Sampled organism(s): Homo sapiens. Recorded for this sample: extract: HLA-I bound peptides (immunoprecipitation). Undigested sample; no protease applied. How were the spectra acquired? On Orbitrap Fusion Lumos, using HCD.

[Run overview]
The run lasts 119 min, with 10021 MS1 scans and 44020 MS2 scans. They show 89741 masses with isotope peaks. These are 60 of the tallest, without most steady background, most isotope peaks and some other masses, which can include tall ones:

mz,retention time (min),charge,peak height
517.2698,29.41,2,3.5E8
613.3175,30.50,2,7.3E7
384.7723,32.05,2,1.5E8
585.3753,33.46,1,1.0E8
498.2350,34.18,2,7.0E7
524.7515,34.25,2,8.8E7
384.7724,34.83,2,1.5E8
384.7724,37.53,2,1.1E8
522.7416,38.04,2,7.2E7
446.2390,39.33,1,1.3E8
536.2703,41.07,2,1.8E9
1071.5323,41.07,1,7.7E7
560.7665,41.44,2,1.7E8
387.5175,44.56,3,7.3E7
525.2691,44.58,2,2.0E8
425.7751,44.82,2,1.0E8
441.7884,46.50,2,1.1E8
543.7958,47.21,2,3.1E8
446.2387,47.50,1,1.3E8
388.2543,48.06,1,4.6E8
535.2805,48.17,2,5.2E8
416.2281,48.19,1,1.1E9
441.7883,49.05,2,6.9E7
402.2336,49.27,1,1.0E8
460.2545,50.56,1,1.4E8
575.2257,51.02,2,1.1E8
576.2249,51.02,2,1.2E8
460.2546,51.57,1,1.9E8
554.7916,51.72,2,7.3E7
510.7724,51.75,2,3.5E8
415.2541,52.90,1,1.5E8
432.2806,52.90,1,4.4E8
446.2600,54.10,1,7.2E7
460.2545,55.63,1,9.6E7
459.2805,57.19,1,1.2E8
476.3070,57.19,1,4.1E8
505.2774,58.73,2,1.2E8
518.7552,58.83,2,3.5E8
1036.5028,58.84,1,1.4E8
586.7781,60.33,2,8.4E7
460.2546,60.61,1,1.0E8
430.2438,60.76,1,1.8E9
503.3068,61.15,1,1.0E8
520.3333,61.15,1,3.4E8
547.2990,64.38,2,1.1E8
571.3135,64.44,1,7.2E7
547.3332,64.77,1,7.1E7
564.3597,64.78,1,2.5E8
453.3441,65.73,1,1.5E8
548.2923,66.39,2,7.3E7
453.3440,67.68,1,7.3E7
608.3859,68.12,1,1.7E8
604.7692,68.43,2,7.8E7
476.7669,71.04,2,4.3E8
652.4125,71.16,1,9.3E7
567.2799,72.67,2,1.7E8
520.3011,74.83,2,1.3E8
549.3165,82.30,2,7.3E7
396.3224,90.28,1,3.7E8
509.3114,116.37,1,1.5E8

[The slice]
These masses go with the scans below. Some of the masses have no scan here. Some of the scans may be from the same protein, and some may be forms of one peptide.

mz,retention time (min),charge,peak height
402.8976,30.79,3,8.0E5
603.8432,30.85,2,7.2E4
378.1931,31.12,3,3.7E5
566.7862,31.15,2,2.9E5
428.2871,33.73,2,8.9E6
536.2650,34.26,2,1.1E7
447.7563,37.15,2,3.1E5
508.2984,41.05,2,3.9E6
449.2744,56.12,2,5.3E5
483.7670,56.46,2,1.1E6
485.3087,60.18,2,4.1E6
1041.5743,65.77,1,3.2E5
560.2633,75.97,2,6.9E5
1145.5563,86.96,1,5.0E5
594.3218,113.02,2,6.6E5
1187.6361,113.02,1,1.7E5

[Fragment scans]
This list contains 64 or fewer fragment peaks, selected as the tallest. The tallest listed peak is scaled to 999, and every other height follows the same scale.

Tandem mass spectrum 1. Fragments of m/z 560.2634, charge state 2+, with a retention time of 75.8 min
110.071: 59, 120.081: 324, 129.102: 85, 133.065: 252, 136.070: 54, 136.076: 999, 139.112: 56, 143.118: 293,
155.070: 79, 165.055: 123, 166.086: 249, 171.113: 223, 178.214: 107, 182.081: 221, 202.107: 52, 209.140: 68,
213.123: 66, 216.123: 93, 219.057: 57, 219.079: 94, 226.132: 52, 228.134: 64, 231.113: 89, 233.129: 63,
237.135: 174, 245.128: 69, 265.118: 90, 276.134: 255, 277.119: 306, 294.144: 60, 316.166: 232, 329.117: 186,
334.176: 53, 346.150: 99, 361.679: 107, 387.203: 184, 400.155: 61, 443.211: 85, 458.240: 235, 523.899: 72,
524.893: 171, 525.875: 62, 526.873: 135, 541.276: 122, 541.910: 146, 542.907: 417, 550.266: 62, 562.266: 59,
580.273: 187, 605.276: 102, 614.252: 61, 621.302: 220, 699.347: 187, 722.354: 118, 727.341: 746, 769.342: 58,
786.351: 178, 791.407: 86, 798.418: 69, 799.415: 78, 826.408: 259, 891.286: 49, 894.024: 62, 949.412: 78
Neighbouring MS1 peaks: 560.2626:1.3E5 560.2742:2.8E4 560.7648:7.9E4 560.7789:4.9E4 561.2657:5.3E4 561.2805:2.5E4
Annotated peaks: 182.081 [y1 +Y], 329.117 [y2 +M(ox)], 400.155 [y3 +A], 786.351 [y7], 949.412 [y8 +Y], 171.113 [b2 +AV], 334.176 [b3 +Y], 791.407 [b8], 265.118 [y2-64], 722.354 [y7-64], 316.166 [b3-18], 143.118 [a2], 387.203 [int. PFAA], 458.240 [int. PFAAA], 605.276 [int. PFAAAM(ox)], 120.081 [immonium F], 136.076 [immonium Y]
Candidate: AVYPFAAAM(ox)Y (0.99)
Source protein: Ras GTPase-activating-like protein IQGAP2 (IQGAP2, Q13576)

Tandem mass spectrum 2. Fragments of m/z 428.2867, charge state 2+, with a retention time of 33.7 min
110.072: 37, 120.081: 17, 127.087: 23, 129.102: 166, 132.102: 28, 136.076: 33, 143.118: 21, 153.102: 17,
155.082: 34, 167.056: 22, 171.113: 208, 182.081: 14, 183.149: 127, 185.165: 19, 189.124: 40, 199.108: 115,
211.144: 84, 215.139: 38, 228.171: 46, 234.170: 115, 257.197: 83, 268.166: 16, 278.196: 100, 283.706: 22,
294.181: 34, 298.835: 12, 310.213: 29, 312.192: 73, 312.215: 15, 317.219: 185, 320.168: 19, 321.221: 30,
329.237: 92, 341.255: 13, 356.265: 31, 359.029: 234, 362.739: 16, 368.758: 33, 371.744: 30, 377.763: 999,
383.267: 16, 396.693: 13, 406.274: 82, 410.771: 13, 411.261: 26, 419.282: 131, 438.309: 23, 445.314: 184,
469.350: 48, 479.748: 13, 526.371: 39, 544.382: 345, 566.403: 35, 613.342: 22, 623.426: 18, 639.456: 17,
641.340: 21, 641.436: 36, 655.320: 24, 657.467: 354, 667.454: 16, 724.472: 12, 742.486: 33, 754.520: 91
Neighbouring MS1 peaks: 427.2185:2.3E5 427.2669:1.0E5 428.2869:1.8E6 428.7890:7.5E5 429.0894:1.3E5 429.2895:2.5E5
Annotated peaks: 132.102 [y1 +L], 189.124 [y2 +G], 317.219 [y3 +K], 445.314 [y4 +K], 544.382 [y5 +V], 657.467 [y6 +L], 329.237 [y6(2+)], 754.520 [y7 +P], 377.763 [y7(2+)], 199.108 [b2 +TP], 312.192 [b3 +L], 411.261 [b4 +V], 667.454 [b6 +KK], 724.472 [b7 +G], 362.739 [b7(2+)], 294.181 [b3-18], 171.113 [a2], 383.267 [a4], 639.456 [a6], 419.282 [prec-18(2+)], 183.149 [int. PL-28], 211.144 [int. PL], 228.171 [int. VK], 257.197 [int. KK], 310.213 [int. PLV], 341.255 [int. LVK], 356.265 [int. VKK], 438.309 [int. PLVK], 469.350 [int. LVKK], 566.403 [int. PLVKK], 623.426 [int. PLVKKG]
Candidate: TPLVKKGL (0.99)
Source protein: Serum amyloid P-component (APCS, P02743)

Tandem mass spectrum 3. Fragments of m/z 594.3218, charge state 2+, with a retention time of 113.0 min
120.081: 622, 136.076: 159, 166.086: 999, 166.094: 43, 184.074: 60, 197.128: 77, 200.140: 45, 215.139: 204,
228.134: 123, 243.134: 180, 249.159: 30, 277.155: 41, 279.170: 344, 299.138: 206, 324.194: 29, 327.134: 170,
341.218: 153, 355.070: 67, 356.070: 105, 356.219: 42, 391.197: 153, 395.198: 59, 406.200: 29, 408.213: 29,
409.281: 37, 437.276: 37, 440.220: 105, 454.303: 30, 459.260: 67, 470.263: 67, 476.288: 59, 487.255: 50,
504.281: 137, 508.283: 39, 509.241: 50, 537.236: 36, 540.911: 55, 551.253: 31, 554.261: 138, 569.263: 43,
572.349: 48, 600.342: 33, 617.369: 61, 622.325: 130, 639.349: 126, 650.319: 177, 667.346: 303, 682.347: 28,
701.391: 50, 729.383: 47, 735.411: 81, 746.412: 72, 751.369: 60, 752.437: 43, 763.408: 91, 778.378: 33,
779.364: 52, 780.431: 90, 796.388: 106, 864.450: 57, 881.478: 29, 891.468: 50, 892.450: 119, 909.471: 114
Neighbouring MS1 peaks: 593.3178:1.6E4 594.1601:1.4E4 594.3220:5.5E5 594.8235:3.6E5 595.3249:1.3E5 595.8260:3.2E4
Annotated peaks: 166.086 [y1 +F], 279.170 [y2 +L], 408.213 [y3 +E], 327.134 [b2 +YY], 440.220 [b3 +L], 554.261 [b4 +N], 667.346 [b5 +L], 780.431 [b6 +I], 909.471 [b7 +E], 537.236 [b4-17], 650.319 [b5-17], 763.408 [b6-17], 891.468 [b7-18], 892.450 [b7-17], 299.138 [a2], 639.349 [a5], 752.437 [a6], 881.478 [a7], 200.140 [int. LN-28], 215.139 [int. IE-28], 228.134 [int. LN], 243.134 [int. IE], 249.159 [int. YL-28], 277.155 [int. YL], 341.218 [int. LNL], 356.219 [int. LIE], 391.197 [int. YLN], 454.303 [int. LNLI], 470.263 [int. NLIE], 504.281 [int. YLNL], 120.081 [immonium F], 136.076 [immonium Y]
Candidate: YYLNLIELF (0.99)
Source protein: Farnesyl pyrophosphate synthase (FDPS, P14324)

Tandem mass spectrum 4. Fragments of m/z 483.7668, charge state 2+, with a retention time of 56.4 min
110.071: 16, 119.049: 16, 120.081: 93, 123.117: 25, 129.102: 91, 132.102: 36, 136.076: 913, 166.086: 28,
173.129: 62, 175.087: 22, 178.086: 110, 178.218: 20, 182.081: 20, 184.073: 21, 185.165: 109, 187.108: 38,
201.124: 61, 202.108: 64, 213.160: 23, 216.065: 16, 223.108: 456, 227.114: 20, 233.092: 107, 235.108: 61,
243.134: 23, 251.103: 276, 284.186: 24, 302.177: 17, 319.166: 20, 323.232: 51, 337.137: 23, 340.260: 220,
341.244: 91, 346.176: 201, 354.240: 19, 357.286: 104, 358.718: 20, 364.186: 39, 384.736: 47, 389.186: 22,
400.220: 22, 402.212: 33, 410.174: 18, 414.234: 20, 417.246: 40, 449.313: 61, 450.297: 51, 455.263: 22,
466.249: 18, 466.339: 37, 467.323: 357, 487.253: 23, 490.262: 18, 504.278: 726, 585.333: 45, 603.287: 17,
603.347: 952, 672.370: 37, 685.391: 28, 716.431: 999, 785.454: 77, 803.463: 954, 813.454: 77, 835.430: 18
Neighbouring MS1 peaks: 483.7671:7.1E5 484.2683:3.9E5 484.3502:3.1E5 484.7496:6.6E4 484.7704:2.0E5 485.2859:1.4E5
Annotated peaks: 132.102 [y1 +L], 417.246 [y3 +RE], 504.278 [y4 +S], 603.347 [y5 +V], 302.177 [y5(2+)], 716.431 [y6 +L], 358.718 [y6(2+)], 803.463 [y7 +S], 251.103 [b2 +YS], 364.186 [b3 +L], 835.430 [b7], 243.134 [y2-18], 400.220 [y3-17], 487.253 [y4-17], 585.333 [y5-18], 785.454 [y7-18], 233.092 [b2-18], 346.176 [b3-18], 223.108 [a2], 173.129 [int. SL-28], 185.165 [int. LV-28], 187.108 [int. VS], 201.124 [int. SL], 213.160 [int. LV], 136.076 [immonium Y]
Candidate: YSLVSREL (0.99)
Source protein: Transmembrane protein 214 (TMEM214, Q6NUQ4)

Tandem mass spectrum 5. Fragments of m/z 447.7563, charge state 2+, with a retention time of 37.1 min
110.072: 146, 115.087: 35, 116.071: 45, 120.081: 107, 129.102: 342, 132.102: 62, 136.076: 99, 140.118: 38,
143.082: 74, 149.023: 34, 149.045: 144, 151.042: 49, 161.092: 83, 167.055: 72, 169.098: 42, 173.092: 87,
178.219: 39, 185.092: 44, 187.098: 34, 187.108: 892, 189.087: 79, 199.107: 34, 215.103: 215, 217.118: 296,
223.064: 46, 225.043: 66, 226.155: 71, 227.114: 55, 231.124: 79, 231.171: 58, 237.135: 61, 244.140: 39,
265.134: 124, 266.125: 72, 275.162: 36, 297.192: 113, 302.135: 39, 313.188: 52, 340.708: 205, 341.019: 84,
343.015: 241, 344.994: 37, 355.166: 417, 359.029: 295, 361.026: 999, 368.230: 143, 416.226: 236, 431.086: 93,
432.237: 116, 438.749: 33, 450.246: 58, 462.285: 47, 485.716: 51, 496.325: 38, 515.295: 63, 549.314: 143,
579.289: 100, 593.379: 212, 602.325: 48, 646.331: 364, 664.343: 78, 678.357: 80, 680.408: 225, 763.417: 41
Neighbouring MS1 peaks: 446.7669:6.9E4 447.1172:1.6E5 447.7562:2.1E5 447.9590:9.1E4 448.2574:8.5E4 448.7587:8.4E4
Annotated peaks: 132.102 [y1 +L], 231.171 [y2 +V], 368.230 [y3 +H], 496.325 [y4 +K], 593.379 [y5 +P], 297.192 [y5(2+)], 680.408 [y6 +S], 340.708 [y6(2+)], 215.103 [b2 +DV], 302.135 [b3 +S], 664.343 [b6 +PKH], 763.417 [b7 +V], 646.331 [b6-18], 187.108 [a2], 438.749 [prec-18(2+)], 313.188 [int. SPK], 450.246 [int. SPKH], 462.285 [int. PKHV], 110.072 [immonium H]
Candidate: DVSPKHVL (0.99)
Source protein: Serine/threonine-protein kinase VRK3 (VRK3, Q8IV63)

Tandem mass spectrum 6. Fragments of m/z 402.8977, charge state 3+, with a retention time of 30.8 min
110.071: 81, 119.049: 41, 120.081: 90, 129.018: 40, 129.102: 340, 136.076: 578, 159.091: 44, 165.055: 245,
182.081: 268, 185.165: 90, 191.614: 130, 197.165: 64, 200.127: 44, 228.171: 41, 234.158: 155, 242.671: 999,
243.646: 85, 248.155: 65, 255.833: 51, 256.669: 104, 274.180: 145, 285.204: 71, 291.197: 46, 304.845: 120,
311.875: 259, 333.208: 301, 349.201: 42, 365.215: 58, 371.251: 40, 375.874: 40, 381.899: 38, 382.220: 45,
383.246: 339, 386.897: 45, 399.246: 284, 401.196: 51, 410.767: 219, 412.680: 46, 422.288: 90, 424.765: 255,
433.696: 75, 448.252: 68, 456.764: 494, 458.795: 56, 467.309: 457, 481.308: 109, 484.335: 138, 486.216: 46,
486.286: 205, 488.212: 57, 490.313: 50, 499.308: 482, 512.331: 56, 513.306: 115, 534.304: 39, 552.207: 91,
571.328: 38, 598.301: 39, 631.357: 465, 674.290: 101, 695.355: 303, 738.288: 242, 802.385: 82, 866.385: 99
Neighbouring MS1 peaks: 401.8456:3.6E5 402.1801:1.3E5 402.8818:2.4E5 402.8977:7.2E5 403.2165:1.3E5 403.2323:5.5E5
Annotated peaks: 182.081 [y1 +Y], 598.301 [y4 +RM(ox)I], 695.355 [y5 +P], 285.204 [b2 +RK], 399.246 [b3 +N], 200.127 [b3(2+)], 512.331 [b4 +I], 256.669 [b4(2+)], 383.246 [b6(2+) +PR], 456.764 [b7(2+) +M(ox)], 513.306 [b8(2+) +I], 534.304 [y4-64], 631.357 [y5-64], 382.220 [b3-17], 191.614 [b3-17(2+)], 248.155 [b4-17(2+)], 448.252 [b7-17(2+)], 371.251 [a3], 484.335 [a4], 401.196 [int. PRM(ox)], 136.076 [immonium Y]
Candidate: RKNIPRM(ox)IY (0.99)
Source protein: Ras GTPase-activating-like protein IQGAP2 (IQGAP2, Q13576)

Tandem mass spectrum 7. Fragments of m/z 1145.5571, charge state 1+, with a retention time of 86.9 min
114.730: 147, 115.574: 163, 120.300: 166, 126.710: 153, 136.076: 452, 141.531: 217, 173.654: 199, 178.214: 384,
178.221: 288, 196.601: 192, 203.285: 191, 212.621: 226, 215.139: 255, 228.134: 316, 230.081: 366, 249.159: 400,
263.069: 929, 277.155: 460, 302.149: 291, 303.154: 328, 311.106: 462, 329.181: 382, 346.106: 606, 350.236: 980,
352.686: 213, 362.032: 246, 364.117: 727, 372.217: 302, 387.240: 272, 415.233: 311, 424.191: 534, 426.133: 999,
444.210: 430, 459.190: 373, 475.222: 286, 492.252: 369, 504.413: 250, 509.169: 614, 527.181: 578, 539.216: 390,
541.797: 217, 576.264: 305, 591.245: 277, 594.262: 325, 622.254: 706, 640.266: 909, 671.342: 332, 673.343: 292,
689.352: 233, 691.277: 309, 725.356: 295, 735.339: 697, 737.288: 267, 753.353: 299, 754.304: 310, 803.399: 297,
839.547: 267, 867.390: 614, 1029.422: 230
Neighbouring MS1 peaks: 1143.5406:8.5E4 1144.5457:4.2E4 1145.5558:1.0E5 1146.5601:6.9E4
Annotated peaks: 277.155 [b2 +IY], 424.191 [b3 +M(ox)], 539.216 [b4 +D], 640.266 [b5 +T], 753.353 [b6 +L], 867.390 [b7 +N], 475.222 [b4-64], 576.264 [b5-64], 622.254 [b5-18], 689.352 [b6-64], 735.339 [b6-18], 803.399 [b7-64], 249.159 [a2], 725.356 [a6], 329.181 [int. TLN], 346.106 [int. M(ox)DT-18], 364.117 [int. M(ox)DT], 426.133 [int. YM(ox)D], 444.210 [int. DTLN], 527.181 [int. YM(ox)DT], 136.076 [immonium Y]
Candidate: IYM(ox)DTLNIF (0.99)
Source protein: Growth hormone-inducible transmembrane protein (GHITM, Q9H3K2)

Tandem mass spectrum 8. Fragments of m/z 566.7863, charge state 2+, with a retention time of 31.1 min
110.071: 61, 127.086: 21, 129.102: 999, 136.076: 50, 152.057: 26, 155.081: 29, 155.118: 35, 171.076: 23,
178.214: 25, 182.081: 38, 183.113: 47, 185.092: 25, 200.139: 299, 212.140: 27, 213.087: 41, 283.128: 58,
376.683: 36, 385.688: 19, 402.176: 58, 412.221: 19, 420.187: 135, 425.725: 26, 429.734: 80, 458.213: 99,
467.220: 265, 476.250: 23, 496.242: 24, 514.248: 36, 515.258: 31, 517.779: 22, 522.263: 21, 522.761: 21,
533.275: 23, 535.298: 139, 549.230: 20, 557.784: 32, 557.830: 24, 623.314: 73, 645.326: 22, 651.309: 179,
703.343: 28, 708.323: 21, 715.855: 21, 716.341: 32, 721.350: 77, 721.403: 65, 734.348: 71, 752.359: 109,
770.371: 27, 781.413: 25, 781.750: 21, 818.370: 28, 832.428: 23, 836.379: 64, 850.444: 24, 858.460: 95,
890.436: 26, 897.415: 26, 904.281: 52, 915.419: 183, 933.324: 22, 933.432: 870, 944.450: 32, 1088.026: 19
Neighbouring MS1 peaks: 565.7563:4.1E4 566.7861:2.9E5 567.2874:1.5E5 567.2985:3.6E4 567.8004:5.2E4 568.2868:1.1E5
Annotated peaks: 182.081 [y1 +Y], 283.128 [y2 +T], 420.187 [y3 +H], 533.275 [y4 +L], 721.350 [y6 +ST], 836.379 [y7 +D], 933.432 [y8 +P], 467.220 [y8(2+)], 200.139 [b2 +AK], 412.221 [b4 +PD], 850.444 [b8], 425.725 [b8(2+)], 476.250 [b9(2+) +T], 402.176 [y3-18], 515.258 [y4-18], 703.343 [y6-18], 818.370 [y7-18], 915.419 [y8-18], 458.213 [y8-18(2+)], 522.263 [y9-18(2+)], 183.113 [b2-17], 832.428 [b8-18], 557.784 [prec-18(2+)], 185.092 [int. PD-28], 213.087 [int. PD], 514.248 [int. PDSTL], 651.309 [int. PDSTLH], 110.071 [immonium H], 136.076 [immonium Y], 522.761 [y9-18(2+)+i]
Candidate: AKPDSTLHTY (0.99)
Source protein: Transmembrane protein 214 (TMEM214, Q6NUQ4)

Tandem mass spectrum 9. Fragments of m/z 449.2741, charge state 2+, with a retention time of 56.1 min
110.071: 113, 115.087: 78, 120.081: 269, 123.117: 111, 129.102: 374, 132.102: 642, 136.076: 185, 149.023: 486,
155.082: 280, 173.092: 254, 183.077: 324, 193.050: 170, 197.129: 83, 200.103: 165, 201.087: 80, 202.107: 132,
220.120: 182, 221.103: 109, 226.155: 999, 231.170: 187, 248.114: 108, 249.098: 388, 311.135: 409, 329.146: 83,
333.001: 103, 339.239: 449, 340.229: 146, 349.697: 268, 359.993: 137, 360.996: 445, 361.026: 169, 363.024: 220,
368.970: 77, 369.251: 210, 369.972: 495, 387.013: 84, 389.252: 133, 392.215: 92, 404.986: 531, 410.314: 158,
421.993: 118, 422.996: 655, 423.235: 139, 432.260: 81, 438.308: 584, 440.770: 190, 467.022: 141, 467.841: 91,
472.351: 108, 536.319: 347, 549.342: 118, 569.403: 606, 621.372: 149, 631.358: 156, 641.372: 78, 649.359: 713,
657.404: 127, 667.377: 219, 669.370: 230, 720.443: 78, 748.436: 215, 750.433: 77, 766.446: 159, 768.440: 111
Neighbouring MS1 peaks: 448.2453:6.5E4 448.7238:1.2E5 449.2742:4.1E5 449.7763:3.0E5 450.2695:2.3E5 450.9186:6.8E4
Annotated peaks: 132.102 [y1 +L], 231.170 [y2 +V], 472.351 [y4 +KI], 569.403 [y5 +P], 201.087 [b2 +EA], 329.146 [b3 +Q], 667.377 [b6 +PKI], 766.446 [b7 +V], 183.077 [b2-18], 311.135 [b3-18], 748.436 [b7-18], 173.092 [a2], 339.239 [int. PKI], 438.308 [int. PKIV]
Candidate: EAQPKIVL (0.95)
Source protein: Serum amyloid P-component (APCS, P02743)

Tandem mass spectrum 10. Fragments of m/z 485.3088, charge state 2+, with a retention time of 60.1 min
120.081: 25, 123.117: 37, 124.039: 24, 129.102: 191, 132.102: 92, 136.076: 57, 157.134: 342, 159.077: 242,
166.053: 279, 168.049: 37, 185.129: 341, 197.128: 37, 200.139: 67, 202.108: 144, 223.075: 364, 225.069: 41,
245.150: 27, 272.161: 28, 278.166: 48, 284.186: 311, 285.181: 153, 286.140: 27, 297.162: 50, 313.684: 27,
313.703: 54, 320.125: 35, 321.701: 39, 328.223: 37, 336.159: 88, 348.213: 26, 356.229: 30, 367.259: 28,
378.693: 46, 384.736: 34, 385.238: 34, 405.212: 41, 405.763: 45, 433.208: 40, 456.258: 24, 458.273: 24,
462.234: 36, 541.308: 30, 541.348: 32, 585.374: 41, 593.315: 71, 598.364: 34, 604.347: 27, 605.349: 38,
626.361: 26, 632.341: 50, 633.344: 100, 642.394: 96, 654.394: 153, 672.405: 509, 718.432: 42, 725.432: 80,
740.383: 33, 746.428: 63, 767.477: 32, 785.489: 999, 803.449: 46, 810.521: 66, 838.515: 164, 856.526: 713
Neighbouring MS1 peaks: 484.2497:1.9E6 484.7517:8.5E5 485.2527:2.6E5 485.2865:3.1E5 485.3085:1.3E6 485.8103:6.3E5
Annotated peaks: 132.102 [y1 +L], 328.223 [y3 +PV], 585.374 [y5 +RT], 672.405 [y6 +S], 785.489 [y7 +I], 856.526 [y8 +A], 185.129 [b2 +IA], 541.348 [b5 +ISR], 642.394 [b6 +T], 321.701 [b6(2+)], 838.515 [b8 +PV], 284.186 [y5-18(2+)], 654.394 [y6-18], 767.477 [y7-18], 384.736 [y7-17(2+)], 157.134 [a2], 810.521 [a8], 197.128 [int. PV], 272.161 [int. AIS], 458.273 [int. ISRT]
Candidate: IAISRTPVL (0.99)
Source protein: Growth hormone-inducible transmembrane protein (GHITM, Q9H3K2)

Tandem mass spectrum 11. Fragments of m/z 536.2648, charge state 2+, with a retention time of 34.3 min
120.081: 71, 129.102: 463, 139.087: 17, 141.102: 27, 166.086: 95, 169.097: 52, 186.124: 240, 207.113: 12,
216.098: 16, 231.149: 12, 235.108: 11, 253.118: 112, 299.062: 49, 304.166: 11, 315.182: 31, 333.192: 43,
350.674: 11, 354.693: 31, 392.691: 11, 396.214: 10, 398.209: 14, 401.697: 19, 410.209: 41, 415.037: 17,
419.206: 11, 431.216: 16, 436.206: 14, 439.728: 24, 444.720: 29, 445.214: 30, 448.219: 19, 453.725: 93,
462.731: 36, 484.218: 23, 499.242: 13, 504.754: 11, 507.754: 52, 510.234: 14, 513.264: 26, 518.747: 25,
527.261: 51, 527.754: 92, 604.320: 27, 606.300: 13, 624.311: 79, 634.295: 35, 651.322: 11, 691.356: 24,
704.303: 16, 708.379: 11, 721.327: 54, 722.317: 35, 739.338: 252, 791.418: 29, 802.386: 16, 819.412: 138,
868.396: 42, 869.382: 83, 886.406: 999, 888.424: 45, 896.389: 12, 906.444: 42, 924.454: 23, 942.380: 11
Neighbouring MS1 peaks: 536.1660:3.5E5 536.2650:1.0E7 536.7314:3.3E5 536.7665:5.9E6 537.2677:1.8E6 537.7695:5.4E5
Annotated peaks: 166.086 [y1 +F], 253.118 [y2 +S], 624.311 [y5 +RSQ], 739.338 [y6 +D], 886.406 [y7 +F], 507.754 [y8(2+) +K], 186.124 [b2 +GK], 333.192 [b3 +F], 448.219 [b4 +D], 604.320 [b5 +R], 691.356 [b6 +S], 819.412 [b7 +Q], 410.209 [b7(2+)], 906.444 [b8 +S], 453.725 [b8(2+)], 235.108 [y2-18], 606.300 [y5-18], 721.327 [y6-18], 722.317 [y6-17], 868.396 [y7-18], 869.382 [y7-17], 499.242 [y8-17(2+)], 169.097 [b2-17], 315.182 [b3-18], 216.098 [b4-17(2+)], 802.386 [b7-17], 401.697 [b7-17(2+)], 444.720 [b8-18(2+)], 445.214 [b8-17(2+)], 791.418 [a7], 527.261 [prec-18(2+)], 527.754 [prec-17(2+)], 419.206 [int. FDR], 120.081 [immonium F]
Candidate: GKFDRSQSF (0.99)
Source protein: Serum amyloid P-component (APCS, P02743)

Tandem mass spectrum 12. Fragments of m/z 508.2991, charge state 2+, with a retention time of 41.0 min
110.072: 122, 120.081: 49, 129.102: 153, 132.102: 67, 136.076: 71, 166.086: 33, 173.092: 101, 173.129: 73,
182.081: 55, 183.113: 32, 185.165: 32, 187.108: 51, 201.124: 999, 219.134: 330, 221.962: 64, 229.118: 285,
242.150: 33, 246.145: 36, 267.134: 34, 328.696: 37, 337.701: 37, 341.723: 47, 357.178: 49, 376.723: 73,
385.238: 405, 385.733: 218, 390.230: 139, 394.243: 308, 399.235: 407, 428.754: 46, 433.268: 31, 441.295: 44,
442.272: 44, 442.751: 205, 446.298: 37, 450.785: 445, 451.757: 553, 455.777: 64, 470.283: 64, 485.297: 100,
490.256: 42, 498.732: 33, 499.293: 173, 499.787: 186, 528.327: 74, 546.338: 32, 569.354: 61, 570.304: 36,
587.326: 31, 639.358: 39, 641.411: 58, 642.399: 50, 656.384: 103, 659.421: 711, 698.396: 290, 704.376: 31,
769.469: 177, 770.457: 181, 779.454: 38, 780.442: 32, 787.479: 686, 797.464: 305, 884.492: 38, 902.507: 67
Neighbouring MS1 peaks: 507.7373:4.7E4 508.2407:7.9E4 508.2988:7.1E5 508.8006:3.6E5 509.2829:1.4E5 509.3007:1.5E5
Annotated peaks: 132.102 [y1 +L], 219.134 [y2 +S], 446.298 [y4 +KV], 659.421 [y6 +GR], 787.479 [y7 +Q], 394.243 [y7(2+)], 450.785 [y8(2+) +L], 229.118 [b2 +DL], 357.178 [b3 +Q], 570.304 [b5 +GR], 698.396 [b6 +K], 797.464 [b7 +V], 399.235 [b7(2+)], 884.492 [b8 +S], 442.751 [b8(2+)], 641.411 [y6-18], 642.399 [y6-17], 769.469 [y7-18], 770.457 [y7-17], 385.238 [y7-18(2+)], 385.733 [y7-17(2+)], 442.272 [y8-17(2+)], 779.454 [b7-18], 780.442 [b7-17], 390.230 [b7-18(2+)], 201.124 [a2], 499.293 [prec-18(2+)], 499.787 [prec-17(2+)], 187.108 [int. VS], 242.150 [int. LQ], 441.295 [int. GRKV], 470.283 [int. QGRK]
Candidate: DLQGRKVSL (0.98)
Source protein: Protein arginine N-methyltransferase 7 (PRMT7, Q9NVM4)

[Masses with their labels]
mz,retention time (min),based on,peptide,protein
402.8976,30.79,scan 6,RKNIPRM(ox)IY,IQGAP2
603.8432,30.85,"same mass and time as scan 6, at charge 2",RKNIPRM(ox)IY,IQGAP2
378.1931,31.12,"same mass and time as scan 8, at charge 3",AKPDSTLHTY,TMEM214
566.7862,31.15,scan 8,AKPDSTLHTY,TMEM214
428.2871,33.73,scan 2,TPLVKKGL,APCS
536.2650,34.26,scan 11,GKFDRSQSF,APCS
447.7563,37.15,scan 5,DVSPKHVL,VRK3
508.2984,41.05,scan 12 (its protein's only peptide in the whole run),DLQGRKVSL,PRMT7 (rests on one peptide)
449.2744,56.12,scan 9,EAQPKIVL,APCS
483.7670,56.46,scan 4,YSLVSREL,TMEM214
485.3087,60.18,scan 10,IAISRTPVL,GHITM
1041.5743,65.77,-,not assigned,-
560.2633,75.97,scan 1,AVYPFAAAM(ox)Y,IQGAP2
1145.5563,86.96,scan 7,IYM(ox)DTLNIF,GHITM
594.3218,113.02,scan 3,YYLNLIELF,FDPS
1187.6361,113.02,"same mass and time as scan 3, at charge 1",YYLNLIELF,FDPS

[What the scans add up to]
- Scans 1 and 6: 2 peptides of Ras GTPase-activating-like protein IQGAP2 (IQGAP2, Q13576). These scans cover residues 139-147 and 335-344 of its 1575 residues.
- Scans 2, 9 and 11: 3 peptides of Serum amyloid P-component (APCS, P02743). These scans cover residues 131-138, 145-152 and 161-169 of its 223 residues.
- Scans 4 and 8: 2 peptides of Transmembrane protein 214 (TMEM214, Q6NUQ4). These scans cover residues 171-178 and 356-365 of its 689 residues.
- Scans 7 and 10: 2 peptides of Growth hormone-inducible transmembrane protein (GHITM, Q9H3K2). These scans cover residues 143-151 and 322-330 of its 345 residues.